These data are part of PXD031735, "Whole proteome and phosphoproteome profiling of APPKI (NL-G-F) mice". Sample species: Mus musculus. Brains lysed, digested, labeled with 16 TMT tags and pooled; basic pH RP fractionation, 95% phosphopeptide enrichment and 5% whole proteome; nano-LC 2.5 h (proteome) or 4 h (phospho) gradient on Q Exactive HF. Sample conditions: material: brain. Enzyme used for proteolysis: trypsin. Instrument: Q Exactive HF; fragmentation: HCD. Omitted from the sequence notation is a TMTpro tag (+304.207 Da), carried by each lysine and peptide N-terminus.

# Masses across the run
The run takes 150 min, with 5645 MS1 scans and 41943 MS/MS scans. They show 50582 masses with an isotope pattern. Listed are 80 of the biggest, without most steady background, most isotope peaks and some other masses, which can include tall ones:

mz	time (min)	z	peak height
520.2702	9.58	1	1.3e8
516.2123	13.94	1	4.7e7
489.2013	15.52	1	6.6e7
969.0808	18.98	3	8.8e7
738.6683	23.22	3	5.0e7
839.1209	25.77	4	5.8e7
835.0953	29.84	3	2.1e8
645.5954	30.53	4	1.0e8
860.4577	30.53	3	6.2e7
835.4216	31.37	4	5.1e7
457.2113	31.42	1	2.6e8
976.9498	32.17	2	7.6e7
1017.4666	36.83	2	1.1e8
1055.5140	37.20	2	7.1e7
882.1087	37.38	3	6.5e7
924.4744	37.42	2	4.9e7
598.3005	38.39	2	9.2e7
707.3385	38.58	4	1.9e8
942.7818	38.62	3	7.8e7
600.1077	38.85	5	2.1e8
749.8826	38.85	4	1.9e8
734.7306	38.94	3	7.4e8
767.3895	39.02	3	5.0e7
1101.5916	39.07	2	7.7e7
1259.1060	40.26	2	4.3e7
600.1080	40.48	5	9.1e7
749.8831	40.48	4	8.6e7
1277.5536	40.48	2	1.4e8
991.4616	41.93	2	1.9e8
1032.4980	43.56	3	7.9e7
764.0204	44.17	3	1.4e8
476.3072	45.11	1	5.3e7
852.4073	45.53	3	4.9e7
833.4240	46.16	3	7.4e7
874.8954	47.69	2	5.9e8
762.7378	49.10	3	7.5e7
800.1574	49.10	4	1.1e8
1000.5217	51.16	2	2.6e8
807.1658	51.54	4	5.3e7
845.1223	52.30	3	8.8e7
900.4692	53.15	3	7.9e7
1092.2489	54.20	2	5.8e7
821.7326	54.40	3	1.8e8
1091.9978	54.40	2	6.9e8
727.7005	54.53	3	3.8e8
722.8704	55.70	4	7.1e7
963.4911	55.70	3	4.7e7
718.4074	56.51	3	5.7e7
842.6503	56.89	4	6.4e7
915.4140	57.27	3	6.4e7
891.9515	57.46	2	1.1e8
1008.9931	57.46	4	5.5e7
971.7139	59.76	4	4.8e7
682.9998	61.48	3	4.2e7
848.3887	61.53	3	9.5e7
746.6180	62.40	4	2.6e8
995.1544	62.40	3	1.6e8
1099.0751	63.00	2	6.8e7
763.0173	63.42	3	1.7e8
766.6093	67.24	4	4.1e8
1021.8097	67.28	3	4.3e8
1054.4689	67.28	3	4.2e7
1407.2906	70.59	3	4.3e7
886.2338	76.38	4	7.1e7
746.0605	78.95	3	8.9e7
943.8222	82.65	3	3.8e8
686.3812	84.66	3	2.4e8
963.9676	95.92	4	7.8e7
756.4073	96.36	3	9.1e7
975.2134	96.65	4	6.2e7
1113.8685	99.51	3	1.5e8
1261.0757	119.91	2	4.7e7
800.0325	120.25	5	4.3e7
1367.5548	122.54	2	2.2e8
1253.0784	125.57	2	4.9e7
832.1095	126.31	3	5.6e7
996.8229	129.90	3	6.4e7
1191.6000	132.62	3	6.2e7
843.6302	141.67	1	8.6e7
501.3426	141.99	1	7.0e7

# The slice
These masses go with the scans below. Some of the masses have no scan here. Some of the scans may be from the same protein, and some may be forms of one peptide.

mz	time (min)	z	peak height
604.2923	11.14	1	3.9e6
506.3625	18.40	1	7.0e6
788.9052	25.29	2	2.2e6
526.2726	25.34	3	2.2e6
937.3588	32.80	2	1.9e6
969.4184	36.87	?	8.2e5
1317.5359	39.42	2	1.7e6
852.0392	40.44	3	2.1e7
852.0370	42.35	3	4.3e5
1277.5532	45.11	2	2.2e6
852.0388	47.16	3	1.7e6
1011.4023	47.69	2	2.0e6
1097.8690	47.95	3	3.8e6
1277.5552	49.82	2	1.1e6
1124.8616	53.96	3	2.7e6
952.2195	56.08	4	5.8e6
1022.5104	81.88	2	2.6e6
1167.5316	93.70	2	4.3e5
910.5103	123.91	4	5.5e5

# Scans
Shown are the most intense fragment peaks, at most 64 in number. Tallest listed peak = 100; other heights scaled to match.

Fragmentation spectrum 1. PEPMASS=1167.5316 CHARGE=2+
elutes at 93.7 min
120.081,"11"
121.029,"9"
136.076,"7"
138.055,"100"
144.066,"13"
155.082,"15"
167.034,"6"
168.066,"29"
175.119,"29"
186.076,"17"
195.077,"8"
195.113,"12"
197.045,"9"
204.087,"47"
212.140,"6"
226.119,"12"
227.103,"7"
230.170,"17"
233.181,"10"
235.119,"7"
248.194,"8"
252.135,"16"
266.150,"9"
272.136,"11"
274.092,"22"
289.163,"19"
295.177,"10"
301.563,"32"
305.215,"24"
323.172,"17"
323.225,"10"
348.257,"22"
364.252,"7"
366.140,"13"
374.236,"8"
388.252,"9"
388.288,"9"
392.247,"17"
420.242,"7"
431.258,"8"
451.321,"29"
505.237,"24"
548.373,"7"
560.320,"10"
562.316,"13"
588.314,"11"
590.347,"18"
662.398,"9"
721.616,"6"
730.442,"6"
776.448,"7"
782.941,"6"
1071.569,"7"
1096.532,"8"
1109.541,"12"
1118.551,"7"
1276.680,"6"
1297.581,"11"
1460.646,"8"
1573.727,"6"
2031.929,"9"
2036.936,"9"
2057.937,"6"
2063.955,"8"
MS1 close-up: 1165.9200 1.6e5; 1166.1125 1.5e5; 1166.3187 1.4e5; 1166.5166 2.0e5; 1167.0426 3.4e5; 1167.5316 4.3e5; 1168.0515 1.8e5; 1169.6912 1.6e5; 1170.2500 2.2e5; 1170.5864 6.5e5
Candidates, best first:
1) STS(+79.97)TLYSQ(+0.98)FQTAESENR - 45%
2) STS(+79.97)TLYSQFQ(+0.98)TAESENR - 45%
Peak assignments (top candidate):
- 120.081: F immonium
- 136.076: Y immonium
- 175.119: y1
- 272.136: y2-NH3
- 289.163: y2
- 305.215: intact tag
- 364.252: a1
- 392.247: b1
- 505.237: y4
- 562.316: b3-H3PO4
- 776.448: b5-H3PO4
- 1118.551: precursor-H3PO4^2
- 1297.581: y11
- 1460.646: y12
- 1573.727: y13

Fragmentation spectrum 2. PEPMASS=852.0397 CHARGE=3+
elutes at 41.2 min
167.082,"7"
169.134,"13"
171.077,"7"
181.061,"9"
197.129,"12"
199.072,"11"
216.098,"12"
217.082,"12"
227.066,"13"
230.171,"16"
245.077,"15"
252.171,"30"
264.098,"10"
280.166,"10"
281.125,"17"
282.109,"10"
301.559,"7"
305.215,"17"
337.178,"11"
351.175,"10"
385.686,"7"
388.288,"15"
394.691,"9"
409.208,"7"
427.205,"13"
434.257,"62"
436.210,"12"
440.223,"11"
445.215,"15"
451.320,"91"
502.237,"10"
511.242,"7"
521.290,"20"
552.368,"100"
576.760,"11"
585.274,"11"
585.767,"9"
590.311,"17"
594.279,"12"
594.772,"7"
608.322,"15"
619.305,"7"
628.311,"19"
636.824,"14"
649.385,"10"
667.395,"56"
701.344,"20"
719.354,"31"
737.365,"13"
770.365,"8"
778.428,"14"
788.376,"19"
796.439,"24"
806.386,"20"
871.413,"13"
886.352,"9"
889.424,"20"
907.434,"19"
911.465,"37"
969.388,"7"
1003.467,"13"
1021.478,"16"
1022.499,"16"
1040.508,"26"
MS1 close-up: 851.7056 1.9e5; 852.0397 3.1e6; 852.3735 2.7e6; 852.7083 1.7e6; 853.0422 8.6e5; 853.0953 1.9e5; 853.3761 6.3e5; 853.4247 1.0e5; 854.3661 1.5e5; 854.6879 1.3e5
Candidates, best first:
1) ESSES(+79.97)TNTT(+79.97)IEDEDTK - 40%
2) ESSES(+79.97)TNT(+79.97)TIEDEDTK - 35%
3) ESSEST(+79.97)NTT(+79.97)IEDEDTK - 10%
4) ESSEST(+79.97)NT(+79.97)TIEDEDTK - 10%
Localization is not certain.
Peak assignments (top candidate):
- 199.072: int. SE-H2O
- 216.098: int. TN
- 217.082: int. SE
- 227.066: int. ED-H2O
- 245.077: int. ED
- 305.215: intact tag
- 434.257: b1
- 451.320: y1
- 521.290: b2
- 552.368: y2
- 590.311: b3-H2O
- 608.322: b3
- 649.385: y3-H2O
- 667.395: y3
- 719.354: b4-H2O
- 737.365: b4
- 778.428: y4-H2O
- 796.439: y4
- 806.386: b5-H3PO4
- 886.352: b5-H2O
- 907.434: b6-H3PO4
- 911.465: y5
- 1021.478: b7-H3PO4
- 1022.499: y6-H2O
- 1040.508: y6

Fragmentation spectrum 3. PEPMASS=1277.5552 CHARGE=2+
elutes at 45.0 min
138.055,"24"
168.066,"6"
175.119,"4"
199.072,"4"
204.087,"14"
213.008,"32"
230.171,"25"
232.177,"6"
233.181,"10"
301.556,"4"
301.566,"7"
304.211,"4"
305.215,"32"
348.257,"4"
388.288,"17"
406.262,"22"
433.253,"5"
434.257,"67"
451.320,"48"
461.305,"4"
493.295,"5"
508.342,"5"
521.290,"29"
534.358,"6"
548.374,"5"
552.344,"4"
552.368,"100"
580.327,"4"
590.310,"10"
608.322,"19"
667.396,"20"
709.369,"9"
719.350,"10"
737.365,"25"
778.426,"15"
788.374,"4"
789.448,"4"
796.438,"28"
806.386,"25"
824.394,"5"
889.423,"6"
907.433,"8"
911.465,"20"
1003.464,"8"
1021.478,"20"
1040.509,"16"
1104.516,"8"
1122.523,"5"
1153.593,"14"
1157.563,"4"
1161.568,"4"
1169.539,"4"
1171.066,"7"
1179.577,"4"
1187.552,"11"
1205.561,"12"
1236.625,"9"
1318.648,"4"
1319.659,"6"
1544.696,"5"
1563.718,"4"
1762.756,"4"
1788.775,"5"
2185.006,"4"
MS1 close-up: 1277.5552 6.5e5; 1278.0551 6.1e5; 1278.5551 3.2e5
Candidates, best first:
1) ESSEST(+79.97)NTT(+79.97)IEDEDTK - 65%
2) ESSESTNT(+79.97)T(+79.97)IEDEDTK - 30%
Localization is not certain.
Peak assignments (top candidate):
- 305.215: intact tag
- 406.262: a1
- 434.257: b1
- 451.320: y1
- 493.295: a2
- 521.290: b2
- 534.358: y2-H2O
- 552.368: y2
- 580.327: a3
- 590.310: b3-H2O
- 608.322: b3
- 667.396: y3
- 709.369: a4
- 719.350: b4-H2O
- 737.365: b4
- 778.426: y4-H2O
- 796.438: y4
- 806.386: b5-H2O
- 824.394: b5
- 907.433: b6-H3PO4
- 911.465: y5
- 1021.478: b7-H3PO4
- 1040.509: y6
- 1122.523: b8-H3PO4
- 1153.593: y7
- 1236.625: y8-H3PO4

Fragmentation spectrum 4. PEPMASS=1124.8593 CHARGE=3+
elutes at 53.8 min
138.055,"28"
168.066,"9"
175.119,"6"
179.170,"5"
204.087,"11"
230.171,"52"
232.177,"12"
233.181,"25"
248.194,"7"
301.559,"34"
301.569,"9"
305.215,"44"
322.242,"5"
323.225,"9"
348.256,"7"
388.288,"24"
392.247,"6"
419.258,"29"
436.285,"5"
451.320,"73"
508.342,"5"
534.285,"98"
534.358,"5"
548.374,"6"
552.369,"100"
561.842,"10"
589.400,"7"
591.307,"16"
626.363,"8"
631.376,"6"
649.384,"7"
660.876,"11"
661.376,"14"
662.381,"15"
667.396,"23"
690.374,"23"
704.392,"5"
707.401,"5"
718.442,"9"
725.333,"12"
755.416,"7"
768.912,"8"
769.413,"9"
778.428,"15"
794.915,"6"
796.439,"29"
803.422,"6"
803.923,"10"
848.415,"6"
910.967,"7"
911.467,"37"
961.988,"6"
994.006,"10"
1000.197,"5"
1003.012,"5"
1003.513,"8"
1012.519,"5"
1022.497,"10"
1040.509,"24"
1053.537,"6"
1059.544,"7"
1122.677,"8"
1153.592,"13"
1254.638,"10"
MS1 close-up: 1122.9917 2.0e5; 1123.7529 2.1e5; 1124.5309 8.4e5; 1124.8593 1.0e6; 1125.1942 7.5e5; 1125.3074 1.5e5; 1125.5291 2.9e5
Candidates, best first:
1) NDGVKES(+79.97)SES(+79.97)TNTTIEDEDTK as its M+1 isotope - 35%
2) NDGVKES(+79.97)SEST(+79.97)NTTIEDEDTK as its M+1 isotope - 30%
3) NDGVKES(+79.97)SESTNT(+79.97)TIEDEDTK as its M+1 isotope - 20%
4) other - 15%
Localization is not certain.
Peak assignments (top candidate):
- 305.215: intact tag
- 419.258: b1
- 451.320: y1
- 534.285: b2
- 534.358: y2-H2O
- 552.369: y2
- 561.842: b5^2
- 589.400: int. GVK
- 591.307: b3
- 626.363: b6^2
- 649.384: y3-H2O
- 660.876: b7-H3PO4^2
- 661.376: b7-H3PO4^2 M+1
- 662.381: a4
- 667.396: y3
- 690.374: b4
- 704.392: b8-H3PO4^2
- 718.442: int. GVKE
- 768.912: b9-H3PO4^2
- 769.413: b9-H3PO4^2 M+1
- 778.428: y4-H2O
- 796.439: y4
- 911.467: y5
- 1022.497: y6-H2O
- 1040.509: y6
- 1122.677: b5
- 1153.592: y7
- 1254.638: y8

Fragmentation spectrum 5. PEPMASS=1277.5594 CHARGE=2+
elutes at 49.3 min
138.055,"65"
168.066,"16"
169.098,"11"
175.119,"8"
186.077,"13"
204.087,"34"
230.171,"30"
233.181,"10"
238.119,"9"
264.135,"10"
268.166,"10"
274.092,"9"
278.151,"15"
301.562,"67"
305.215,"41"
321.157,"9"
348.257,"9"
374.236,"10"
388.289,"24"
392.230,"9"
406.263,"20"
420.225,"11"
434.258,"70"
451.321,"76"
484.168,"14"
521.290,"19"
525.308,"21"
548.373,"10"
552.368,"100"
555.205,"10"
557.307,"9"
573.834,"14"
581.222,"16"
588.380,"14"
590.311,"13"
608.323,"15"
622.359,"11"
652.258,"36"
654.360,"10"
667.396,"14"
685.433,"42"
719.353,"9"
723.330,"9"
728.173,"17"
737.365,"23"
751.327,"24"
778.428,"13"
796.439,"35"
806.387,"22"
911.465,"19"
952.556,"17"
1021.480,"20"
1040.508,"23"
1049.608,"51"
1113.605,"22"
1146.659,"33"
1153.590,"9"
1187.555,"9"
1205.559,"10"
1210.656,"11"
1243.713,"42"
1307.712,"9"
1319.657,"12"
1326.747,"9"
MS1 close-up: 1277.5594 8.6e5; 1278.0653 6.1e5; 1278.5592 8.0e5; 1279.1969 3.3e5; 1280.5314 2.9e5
Candidates, best first:
1) ESSES(+79.97)TNTT(+79.97)IEDEDTK - 35%
2) ESSES(+79.97)TNT(+79.97)TIEDEDTK - 30%
3) ESSEST(+79.97)NTT(+79.97)IEDEDTK - 10%
4) ESSEST(+79.97)NT(+79.97)TIEDEDTK - 10%
Localization is not certain.
Peak assignments (top candidate):
- 305.215: intact tag
- 406.263: a1
- 434.258: b1
- 451.321: y1
- 521.290: b2
- 552.368: y2
- 590.311: b3-H2O
- 608.323: b3
- 667.396: y3
- 719.353: b4-H2O
- 737.365: b4
- 778.428: y4-H2O
- 796.439: y4
- 806.387: b5-H3PO4
- 911.465: y5
- 1021.480: b7-H3PO4
- 1040.508: y6
- 1153.590: y7

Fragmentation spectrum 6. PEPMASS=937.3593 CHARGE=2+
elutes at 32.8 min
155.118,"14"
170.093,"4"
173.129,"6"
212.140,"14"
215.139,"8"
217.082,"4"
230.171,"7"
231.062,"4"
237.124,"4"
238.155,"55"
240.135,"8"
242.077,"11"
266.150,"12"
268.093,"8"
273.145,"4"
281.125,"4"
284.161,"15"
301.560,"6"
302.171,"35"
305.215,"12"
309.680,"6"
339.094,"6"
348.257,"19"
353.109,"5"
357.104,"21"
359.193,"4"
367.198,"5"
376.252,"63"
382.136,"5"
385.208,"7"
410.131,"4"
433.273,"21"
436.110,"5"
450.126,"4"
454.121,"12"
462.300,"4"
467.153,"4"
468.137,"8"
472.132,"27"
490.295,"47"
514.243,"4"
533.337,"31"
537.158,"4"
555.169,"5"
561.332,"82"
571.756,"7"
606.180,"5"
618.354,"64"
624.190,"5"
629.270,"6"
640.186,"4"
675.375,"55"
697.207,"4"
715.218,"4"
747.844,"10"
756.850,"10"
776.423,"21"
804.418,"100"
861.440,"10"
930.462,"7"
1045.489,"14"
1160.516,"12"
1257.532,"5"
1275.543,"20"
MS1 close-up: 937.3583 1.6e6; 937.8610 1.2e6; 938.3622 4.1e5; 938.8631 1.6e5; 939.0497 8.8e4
Candidates, best first:
1) AGGAGGEGS(+79.97)DDDTSLT(+79.97) - 50%
2) AGGAGGEGS(+79.97)DDDTS(+79.97)LT - 40%
3) AGGAGGEGS(+79.97)DDDT(+79.97)SLT - 5%
Localization is not certain.
Peak assignments (top candidate):
- 215.139: y2-H3PO4
- 217.082: int. DT
- 231.062: int. DD
- 302.171: y3-H3PO4
- 305.215: intact tag
- 348.257: a1
- 376.252: b1
- 382.136: y3-H2O
- 433.273: b2
- 462.300: a3
- 490.295: b3
- 533.337: a4
- 561.332: b4
- 618.354: b5
- 675.375: b6
- 776.423: a7
- 804.418: b7
- 861.440: b8
- 930.462: b9-H3PO4
- 1045.489: b10-H3PO4
- 1160.516: b11-H3PO4
- 1275.543: b12-H3PO4

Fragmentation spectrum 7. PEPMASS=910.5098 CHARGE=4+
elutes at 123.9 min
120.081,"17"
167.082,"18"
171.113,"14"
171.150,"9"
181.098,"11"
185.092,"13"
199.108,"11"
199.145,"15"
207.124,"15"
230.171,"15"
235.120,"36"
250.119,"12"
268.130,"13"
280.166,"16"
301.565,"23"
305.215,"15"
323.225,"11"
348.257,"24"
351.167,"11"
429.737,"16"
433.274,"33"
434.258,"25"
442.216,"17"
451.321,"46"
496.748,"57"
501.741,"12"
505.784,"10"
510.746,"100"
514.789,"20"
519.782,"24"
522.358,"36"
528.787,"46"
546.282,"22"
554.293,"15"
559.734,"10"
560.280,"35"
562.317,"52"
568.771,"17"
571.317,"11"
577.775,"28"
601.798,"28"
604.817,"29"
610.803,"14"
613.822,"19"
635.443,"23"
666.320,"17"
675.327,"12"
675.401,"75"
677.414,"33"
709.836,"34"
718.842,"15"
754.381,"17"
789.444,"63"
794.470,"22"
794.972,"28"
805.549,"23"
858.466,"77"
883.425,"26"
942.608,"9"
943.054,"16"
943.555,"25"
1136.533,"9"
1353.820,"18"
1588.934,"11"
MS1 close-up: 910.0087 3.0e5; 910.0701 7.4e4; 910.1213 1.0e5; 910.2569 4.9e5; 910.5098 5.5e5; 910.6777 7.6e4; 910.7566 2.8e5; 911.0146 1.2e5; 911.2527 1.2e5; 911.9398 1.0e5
Candidates, best first:
1) QEINS(+79.97)PTSTVVVIPSIPHPSLNHGLLAK as its M+2 isotope - 90%
Peak assignments:
- 305.215: intact tag
- 433.274: b1
- 451.321: y1
- 522.358: y2
- 562.317: b2
- 635.443: y3
- 675.401: b3
- 677.414: y10^2
- 789.444: b4
- 794.470: y12^2
- 794.972: y12^2 M+1
- 805.549: y5
- 858.466: b5-H3PO4
- 942.608: y6
- 943.054: y15^2
- 943.555: y15^2 M+1
- 1136.533: b7-H2O
- 1353.820: y10

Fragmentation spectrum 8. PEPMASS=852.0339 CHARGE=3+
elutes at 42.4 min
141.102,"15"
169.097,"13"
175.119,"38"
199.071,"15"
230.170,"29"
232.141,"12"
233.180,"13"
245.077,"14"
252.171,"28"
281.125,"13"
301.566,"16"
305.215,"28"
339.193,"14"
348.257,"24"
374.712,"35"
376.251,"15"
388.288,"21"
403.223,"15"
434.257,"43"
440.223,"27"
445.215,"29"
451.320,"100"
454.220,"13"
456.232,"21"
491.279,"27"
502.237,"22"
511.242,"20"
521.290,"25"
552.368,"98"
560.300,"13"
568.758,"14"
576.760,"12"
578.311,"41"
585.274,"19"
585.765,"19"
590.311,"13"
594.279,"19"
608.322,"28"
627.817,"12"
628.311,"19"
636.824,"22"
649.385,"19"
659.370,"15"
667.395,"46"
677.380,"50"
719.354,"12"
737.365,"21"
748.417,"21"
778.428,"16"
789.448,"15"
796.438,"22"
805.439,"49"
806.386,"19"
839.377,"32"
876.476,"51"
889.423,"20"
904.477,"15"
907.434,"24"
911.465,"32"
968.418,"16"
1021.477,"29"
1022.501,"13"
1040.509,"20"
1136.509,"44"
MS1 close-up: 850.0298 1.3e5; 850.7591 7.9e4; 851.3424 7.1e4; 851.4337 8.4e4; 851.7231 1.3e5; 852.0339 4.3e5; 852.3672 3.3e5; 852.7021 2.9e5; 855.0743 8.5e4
Candidates, best first:
1) ESSES(+79.97)TNTT(+79.97)IEDEDTK - 40%
2) ESSES(+79.97)TNT(+79.97)TIEDEDTK - 30%
3) ESSEST(+79.97)NTT(+79.97)IEDEDTK - 10%
4) ESSEST(+79.97)NT(+79.97)TIEDEDTK - 5%
Localization is not certain.
Peak assignments (top candidate):
- 305.215: intact tag
- 434.257: b1
- 451.320: y1
- 456.232: y5^2
- 521.290: b2
- 552.368: y2
- 590.311: b3-H2O
- 608.322: b3
- 649.385: y3-H2O
- 667.395: y3
- 719.354: b4-H2O
- 737.365: b4
- 778.428: y4-H2O
- 796.438: y4
- 806.386: b5-H3PO4
- 907.434: b6-H3PO4
- 911.465: y5
- 968.418: y14-H3PO4^2
- 1021.477: b7-H3PO4
- 1022.501: y6-H2O
- 1040.509: y6

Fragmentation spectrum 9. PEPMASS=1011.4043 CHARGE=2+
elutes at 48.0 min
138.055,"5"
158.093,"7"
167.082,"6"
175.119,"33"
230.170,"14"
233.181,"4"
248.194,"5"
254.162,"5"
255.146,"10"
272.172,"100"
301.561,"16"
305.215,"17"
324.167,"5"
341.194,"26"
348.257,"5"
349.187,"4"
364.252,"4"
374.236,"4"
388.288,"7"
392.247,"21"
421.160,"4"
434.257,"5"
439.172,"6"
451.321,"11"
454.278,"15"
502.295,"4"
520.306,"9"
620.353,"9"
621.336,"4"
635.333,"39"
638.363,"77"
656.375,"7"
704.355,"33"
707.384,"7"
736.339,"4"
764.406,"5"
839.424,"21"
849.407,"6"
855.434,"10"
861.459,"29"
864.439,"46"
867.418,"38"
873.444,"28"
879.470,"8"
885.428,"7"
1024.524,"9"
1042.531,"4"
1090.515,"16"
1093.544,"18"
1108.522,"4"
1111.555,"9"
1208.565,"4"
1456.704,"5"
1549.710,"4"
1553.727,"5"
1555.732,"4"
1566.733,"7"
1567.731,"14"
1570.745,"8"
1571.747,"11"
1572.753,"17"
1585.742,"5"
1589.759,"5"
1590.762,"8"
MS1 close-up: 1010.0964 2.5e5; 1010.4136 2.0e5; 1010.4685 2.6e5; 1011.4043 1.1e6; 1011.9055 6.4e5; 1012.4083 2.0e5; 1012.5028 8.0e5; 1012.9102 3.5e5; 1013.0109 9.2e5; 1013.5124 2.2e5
Candidates, best first:
1) SQDS(+79.97)YPGS(+79.97)PSLS(+79.97)PR - 70%
2) SQDS(+79.97)Y(+79.97)PGSPSLS(+79.97)PR - 25%
3) SQDSYPGS(+79.97)PS(+79.97)LS(+79.97)PR - 5%
Localization is not certain.
Peak assignments (top candidate):
- 158.093: y1-NH3
- 175.119: y1
- 254.162: y2-H2O
- 255.146: y2-NH3
- 272.172: y2
- 305.215: intact tag
- 341.194: y3-H3PO4
- 364.252: a1
- 392.247: b1
- 421.160: y3-H2O
- 439.172: y3
- 454.278: y4-H3PO4
- 502.295: b2-H2O
- 520.306: b2
- 635.333: b3
- 638.363: y6-H3PO4
- 704.355: b4-H3PO4
- 736.339: y6
- 867.418: b5-H3PO4

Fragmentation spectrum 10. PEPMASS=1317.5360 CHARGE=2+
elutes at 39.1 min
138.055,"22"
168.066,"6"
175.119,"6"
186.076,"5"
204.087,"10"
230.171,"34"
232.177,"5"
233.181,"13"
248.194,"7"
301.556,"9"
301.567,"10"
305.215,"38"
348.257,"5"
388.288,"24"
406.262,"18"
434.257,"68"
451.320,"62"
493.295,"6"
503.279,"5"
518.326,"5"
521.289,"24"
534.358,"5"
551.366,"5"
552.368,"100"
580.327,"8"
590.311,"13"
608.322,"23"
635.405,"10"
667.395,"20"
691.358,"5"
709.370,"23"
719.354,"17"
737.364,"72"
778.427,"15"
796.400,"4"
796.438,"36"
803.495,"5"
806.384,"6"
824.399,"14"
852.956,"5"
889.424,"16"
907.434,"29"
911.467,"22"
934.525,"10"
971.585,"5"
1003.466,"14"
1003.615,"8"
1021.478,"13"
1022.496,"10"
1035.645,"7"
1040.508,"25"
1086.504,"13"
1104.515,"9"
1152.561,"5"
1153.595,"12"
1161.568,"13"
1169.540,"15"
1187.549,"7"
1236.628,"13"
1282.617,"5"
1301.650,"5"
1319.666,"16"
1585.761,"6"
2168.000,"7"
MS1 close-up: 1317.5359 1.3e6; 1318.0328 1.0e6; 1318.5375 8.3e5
Candidates, best first:
1) ESSEST(+79.97)NT(+79.97)T(+79.97)IEDEDTK - 98%
Peak assignments:
- 305.215: intact tag
- 406.262: a1
- 434.257: b1
- 451.320: y1
- 493.295: a2
- 503.279: b2-H2O
- 521.289: b2
- 534.358: y2-H2O
- 552.368: y2
- 580.327: a3
- 590.311: b3-H2O
- 608.322: b3
- 667.395: y3
- 709.370: a4
- 719.354: b4-H2O
- 737.364: b4
- 778.427: y4-H2O
- 796.400: a5
- 796.438: y4
- 806.384: b5-H2O
- 824.399: b5
- 907.434: b6-H3PO4
- 911.467: y5
- 1021.478: b7-H3PO4
- 1022.496: y6-H2O
- 1040.508: y6
- 1153.595: y7
- 1236.628: y8-H3PO4

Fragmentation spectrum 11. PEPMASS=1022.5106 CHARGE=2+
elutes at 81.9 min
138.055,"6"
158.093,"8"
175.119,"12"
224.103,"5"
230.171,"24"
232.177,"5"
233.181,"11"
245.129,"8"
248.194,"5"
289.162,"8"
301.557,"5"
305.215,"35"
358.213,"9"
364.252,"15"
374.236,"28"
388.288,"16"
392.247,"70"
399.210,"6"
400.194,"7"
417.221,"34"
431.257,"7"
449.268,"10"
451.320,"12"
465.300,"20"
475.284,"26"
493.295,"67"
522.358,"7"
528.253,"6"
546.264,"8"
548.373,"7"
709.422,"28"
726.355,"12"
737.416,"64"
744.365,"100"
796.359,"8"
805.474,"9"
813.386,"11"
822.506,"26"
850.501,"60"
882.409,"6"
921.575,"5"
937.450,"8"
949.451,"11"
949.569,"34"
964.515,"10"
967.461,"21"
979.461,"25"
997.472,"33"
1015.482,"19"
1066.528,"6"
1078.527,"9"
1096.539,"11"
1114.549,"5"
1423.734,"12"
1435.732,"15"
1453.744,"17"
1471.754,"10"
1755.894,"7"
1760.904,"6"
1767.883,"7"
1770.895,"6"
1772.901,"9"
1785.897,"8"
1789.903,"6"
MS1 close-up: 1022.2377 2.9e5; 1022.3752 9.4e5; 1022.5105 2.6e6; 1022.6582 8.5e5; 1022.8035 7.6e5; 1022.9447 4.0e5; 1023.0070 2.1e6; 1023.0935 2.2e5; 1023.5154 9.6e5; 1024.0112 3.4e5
Candidates, best first:
1) STPFIVPSS(+79.97)PTEQGGR - 95%
Peak assignments:
- 158.093: y1-NH3
- 175.119: y1
- 245.129: int. PF
- 289.162: y3
- 305.215: intact tag
- 358.213: int. PFI
- 364.252: a1
- 392.247: b1
- 399.210: y4-H2O
- 400.194: y4-NH3
- 417.221: y4
- 465.300: a2
- 475.284: b2-H2O
- 493.295: b2
- 528.253: y5-H2O
- 546.264: y5
- 709.422: a4
- 726.355: y7-H2O
- 737.416: b4
- 744.365: y7
- 813.386: y8-H3PO4
- 822.506: a5
- 850.501: b5
- 921.575: a6
- 949.569: b6
- 997.472: y10-H3PO4
- 1096.539: y11-H3PO4
- 1453.744: y14-H3PO4

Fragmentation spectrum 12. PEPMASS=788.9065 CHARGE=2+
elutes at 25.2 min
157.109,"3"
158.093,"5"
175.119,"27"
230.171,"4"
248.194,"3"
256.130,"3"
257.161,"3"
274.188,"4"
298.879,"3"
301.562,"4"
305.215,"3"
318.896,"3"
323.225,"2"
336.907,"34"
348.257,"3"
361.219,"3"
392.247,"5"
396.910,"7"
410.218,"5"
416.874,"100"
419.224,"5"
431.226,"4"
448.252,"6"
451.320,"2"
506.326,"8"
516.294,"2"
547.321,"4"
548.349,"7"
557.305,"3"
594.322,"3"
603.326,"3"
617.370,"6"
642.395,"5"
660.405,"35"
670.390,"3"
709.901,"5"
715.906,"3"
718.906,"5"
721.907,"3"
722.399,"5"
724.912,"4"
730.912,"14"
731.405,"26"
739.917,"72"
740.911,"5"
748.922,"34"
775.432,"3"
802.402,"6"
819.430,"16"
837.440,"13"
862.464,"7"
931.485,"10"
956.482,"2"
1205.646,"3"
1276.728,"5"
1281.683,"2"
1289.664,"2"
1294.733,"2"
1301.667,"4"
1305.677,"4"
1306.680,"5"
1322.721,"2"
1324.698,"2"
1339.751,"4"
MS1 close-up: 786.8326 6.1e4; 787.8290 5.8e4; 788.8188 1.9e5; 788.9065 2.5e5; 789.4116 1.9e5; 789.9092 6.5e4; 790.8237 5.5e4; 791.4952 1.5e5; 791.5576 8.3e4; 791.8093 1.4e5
Candidates, best first:
1) SRS(+79.97)SDIVSSVR - 98%
Peak assignments:
- 157.109: y1-H2O
- 158.093: y1-NH3
- 175.119: y1
- 257.161: y2-NH3
- 274.188: y2
- 305.215: intact tag
- 361.219: y3
- 392.247: b1
- 410.218: b5-H3PO4^2
- 431.226: y4-NH3
- 448.252: y4
- 516.294: b7-H3PO4^2
- 547.321: y5
- 548.349: b2
- 603.326: b9-H3PO4^2
- 617.370: b3-H3PO4
- 642.395: y6-H2O
- 660.405: y6
- 739.917: precursor-H3PO4^2
- 775.432: y7
- 819.430: b5-H3PO4
- 862.464: y8
- 931.485: y9-H3PO4
- 1205.646: b9-H3PO4

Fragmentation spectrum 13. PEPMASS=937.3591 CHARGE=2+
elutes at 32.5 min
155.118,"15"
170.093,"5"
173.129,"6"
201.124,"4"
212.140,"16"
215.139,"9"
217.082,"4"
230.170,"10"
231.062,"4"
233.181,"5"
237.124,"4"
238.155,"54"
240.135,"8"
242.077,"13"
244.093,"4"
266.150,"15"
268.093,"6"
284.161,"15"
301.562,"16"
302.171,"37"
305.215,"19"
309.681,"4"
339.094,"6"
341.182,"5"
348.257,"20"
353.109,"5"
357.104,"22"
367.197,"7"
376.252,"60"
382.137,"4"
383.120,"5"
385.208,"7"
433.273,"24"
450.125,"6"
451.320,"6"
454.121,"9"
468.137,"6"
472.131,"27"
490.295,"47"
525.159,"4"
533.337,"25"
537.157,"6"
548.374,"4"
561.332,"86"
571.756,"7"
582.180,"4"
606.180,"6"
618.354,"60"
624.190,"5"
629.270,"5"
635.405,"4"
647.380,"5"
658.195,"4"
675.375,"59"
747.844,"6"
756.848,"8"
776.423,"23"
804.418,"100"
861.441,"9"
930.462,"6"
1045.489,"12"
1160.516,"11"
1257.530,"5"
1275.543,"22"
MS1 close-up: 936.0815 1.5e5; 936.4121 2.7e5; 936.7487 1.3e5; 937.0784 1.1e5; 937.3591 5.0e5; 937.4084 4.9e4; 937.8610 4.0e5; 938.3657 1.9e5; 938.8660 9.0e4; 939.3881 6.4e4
Candidates, best first:
1) AGGAGGEGS(+79.97)DDDTS(+79.97)LT - 50%
2) AGGAGGEGS(+79.97)DDDTSLT(+79.97) - 40%
3) AGGAGGEGS(+79.97)DDDT(+79.97)SLT - 10%
Localization is not certain.
Peak assignments (top candidate):
- 215.139: y2-H2O
- 217.082: int. DT
- 231.062: int. DD
- 244.093: int. GGE
- 302.171: y3-H3PO4
- 305.215: intact tag
- 348.257: a1
- 376.252: b1
- 382.137: y3-H2O
- 433.273: b2
- 490.295: b3
- 533.337: a4
- 561.332: b4
- 618.354: b5
- 647.380: a6
- 675.375: b6
- 776.423: a7
- 804.418: b7
- 861.441: b8
- 930.462: b9-H3PO4
- 1045.489: b10-H3PO4
- 1160.516: b11-H3PO4
- 1275.543: b12-H3PO4

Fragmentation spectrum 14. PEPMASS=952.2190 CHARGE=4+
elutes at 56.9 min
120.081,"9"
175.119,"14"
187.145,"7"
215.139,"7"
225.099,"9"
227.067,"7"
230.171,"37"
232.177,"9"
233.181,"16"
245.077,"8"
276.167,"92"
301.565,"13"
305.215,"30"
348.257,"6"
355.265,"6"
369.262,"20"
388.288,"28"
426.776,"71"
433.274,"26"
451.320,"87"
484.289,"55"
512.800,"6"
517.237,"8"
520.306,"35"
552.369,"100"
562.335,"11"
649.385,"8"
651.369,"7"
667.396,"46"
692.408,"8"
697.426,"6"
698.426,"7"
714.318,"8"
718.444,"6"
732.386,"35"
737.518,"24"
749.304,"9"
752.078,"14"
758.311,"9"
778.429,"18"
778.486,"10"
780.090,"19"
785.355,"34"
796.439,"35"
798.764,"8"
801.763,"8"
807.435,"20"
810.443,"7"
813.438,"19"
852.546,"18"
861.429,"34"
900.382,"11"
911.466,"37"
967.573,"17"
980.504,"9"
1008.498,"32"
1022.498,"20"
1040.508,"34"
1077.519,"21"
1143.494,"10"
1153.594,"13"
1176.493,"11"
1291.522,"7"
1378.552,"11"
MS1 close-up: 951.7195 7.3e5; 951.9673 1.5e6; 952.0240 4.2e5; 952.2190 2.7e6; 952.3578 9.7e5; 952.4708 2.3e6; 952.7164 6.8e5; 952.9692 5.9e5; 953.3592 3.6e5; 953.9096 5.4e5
Candidates, best first:
1) KN(+0.98)DGVKESSESTNT(+79.97)T(+79.97)IEDEDTK as its M+1 isotope - 90%
Peak assignments:
- 227.067: int. ED-H2O
- 245.077: int. ED
- 305.215: intact tag
- 369.262: b1^2
- 426.776: b2^2
- 451.320: y1
- 484.289: b3^2
- 512.800: b4^2
- 552.369: y2
- 562.335: b5^2
- 649.385: y3-H2O
- 667.396: y3
- 718.444: int. GVKE
- 737.518: b1
- 749.304: y9-H2O^2
- 758.311: y9^2
- 778.429: y4-H2O
- 778.486: b6^2
- 796.439: y4
- 852.546: b2
- 911.466: y5
- 967.573: b3
- 1022.498: y6-H2O
- 1040.508: y6
- 1153.594: y7

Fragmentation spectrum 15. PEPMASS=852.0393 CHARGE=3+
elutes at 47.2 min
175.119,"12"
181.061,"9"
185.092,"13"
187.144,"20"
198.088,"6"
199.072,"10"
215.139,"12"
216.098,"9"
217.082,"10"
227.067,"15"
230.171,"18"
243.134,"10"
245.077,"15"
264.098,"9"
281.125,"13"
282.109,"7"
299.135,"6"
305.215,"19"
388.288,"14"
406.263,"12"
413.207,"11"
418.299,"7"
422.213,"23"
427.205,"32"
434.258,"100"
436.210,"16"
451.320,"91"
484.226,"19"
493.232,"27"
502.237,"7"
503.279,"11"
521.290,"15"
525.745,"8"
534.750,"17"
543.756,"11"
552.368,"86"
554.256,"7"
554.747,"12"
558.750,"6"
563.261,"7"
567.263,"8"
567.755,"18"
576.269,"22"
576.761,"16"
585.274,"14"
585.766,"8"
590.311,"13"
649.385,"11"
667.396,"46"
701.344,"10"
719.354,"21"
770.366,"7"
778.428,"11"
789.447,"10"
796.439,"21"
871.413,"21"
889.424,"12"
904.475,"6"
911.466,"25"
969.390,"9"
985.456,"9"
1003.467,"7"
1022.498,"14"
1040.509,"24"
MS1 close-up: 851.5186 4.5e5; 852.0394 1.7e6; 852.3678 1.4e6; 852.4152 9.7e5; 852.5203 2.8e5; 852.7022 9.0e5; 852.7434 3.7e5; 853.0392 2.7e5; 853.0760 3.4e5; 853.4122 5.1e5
Candidates, best first:
1) ESS(+79.97)ES(+79.97)TNTTIEDEDTK - 25%
2) ESS(+79.97)EST(+79.97)NTTIEDEDTK - 20%
3) ESS(+79.97)ESTNT(+79.97)TIEDEDTK - 10%
4) ESSES(+79.97)T(+79.97)NTTIEDEDTK - 10%
5) other - 35%
Localization is not certain.
Peak assignments (top candidate):
- 187.144: int. TI-CO
- 198.088: int. TN-H2O
- 199.072: int. DT-H2O
- 215.139: int. TI
- 216.098: int. TN
- 217.082: int. DT
- 227.067: int. ED-H2O
- 243.134: int. IE
- 245.077: int. ED
- 305.215: intact tag
- 406.263: a1
- 434.258: b1
- 451.320: y1
- 503.279: b2-H2O
- 521.290: b2
- 552.368: y2
- 590.311: b3-H3PO4
- 649.385: y3-H2O
- 667.396: y3
- 719.354: b4-H3PO4
- 778.428: y4-H2O
- 796.439: y4
- 911.466: y5
- 1022.498: y6-H2O
- 1040.509: y6

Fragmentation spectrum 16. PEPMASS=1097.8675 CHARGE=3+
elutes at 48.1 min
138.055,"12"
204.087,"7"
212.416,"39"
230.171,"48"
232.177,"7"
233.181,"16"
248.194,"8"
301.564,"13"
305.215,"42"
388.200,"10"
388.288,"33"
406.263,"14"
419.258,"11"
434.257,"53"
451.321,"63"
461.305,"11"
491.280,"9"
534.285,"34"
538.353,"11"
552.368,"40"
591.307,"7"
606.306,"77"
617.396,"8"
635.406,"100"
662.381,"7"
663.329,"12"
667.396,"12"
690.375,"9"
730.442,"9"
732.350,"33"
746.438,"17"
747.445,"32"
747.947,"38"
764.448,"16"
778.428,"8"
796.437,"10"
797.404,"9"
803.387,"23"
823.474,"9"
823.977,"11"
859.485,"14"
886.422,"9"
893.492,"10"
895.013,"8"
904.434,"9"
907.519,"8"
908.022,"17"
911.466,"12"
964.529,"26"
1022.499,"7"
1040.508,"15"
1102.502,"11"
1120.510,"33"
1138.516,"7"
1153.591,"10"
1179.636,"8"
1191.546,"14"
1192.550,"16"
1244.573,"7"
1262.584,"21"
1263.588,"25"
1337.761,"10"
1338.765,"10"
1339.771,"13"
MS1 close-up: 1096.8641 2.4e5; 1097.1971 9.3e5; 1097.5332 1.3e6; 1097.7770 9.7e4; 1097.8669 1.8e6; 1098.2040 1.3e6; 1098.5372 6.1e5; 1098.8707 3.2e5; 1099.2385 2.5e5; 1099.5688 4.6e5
Candidates, best first:
1) NDGVKESS(+79.97)ESTNTTIEDEDTK - 30%
2) NDGVKESSES(+79.97)TNTTIEDEDTK - 25%
3) NDGVKESSEST(+79.97)NTTIEDEDTK - 15%
4) NDGVKESSESTNT(+79.97)TIEDEDTK - 15%
5) other - 15%
Localization is not certain.
Peak assignments (top candidate):
- 305.215: intact tag
- 419.258: b1
- 451.321: y1
- 534.285: b2
- 552.368: y2
- 591.307: b3
- 662.381: a4
- 667.396: y3
- 690.375: b4
- 778.428: y4-H2O
- 796.437: y4
- 911.466: y5
- 1022.499: y6-H2O
- 1040.508: y6
- 1153.591: y7

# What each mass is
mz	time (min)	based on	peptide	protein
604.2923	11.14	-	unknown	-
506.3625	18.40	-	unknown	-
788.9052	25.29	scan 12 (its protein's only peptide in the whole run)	SRS(+79.97)SDIVSSVR	Gapvd1 (rests on one peptide)
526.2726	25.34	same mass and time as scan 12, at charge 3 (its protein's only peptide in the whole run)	SRS(+79.97)SDIVSSVR	Gapvd1 (rests on one peptide)
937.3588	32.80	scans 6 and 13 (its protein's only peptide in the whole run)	AGGAGGEGS(+79.97)DDDTSLT(+79.97) (site uncertain)	Stard10 (rests on one peptide)
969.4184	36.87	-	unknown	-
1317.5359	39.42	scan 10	ESSEST(+79.97)NT(+79.97)T(+79.97)IEDEDTK	Camk2a
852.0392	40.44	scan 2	ESSES(+79.97)TNTT(+79.97)IEDEDTK (site uncertain)	Camk2a
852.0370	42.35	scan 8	ESSES(+79.97)TNTT(+79.97)IEDEDTK (site uncertain)	Camk2a
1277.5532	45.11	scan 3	ESSEST(+79.97)NTT(+79.97)IEDEDTK (site uncertain)	Camk2a
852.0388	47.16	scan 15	ESS(+79.97)ES(+79.97)TNTTIEDEDTK (only a guess)	Camk2a, if the peptide is right
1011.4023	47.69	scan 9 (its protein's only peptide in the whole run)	SQDS(+79.97)YPGS(+79.97)PSLS(+79.97)PR (site uncertain)	Ranbp10 (rests on one peptide)
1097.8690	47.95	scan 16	NDGVKESS(+79.97)ESTNTTIEDEDTK (only a guess)	Camk2a, if the peptide is right
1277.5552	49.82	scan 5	ESSES(+79.97)TNTT(+79.97)IEDEDTK (site uncertain)	Camk2a
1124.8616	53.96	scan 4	NDGVKES(+79.97)SES(+79.97)TNTTIEDEDTK as its M+1 isotope (site uncertain)	Camk2a
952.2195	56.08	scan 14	KN(+0.98)DGVKESSESTNT(+79.97)T(+79.97)IEDEDTK as its M+1 isotope	Camk2a
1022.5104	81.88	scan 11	STPFIVPSS(+79.97)PTEQGGR	Tp53bp1
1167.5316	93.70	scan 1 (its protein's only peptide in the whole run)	STS(+79.97)TLYSQ(+0.98)FQTAESENR (uncertain)	Sbf1 (rests on one peptide)
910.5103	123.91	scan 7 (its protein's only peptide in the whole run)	QEINS(+79.97)PTSTVVVIPSIPHPSLNHGLLAK as its M+2 isotope	Nbea (rests on one peptide)

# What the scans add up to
- Scans 2, 3, 4, 5, 8, 10 and 14: 3 peptides of Calcium/calmodulin-dependent protein kinase type II subunit alpha (Camk2a, P11798). These scans cover residues 323-344 of its 478 residues. Scans 15 and 16 may belong here too.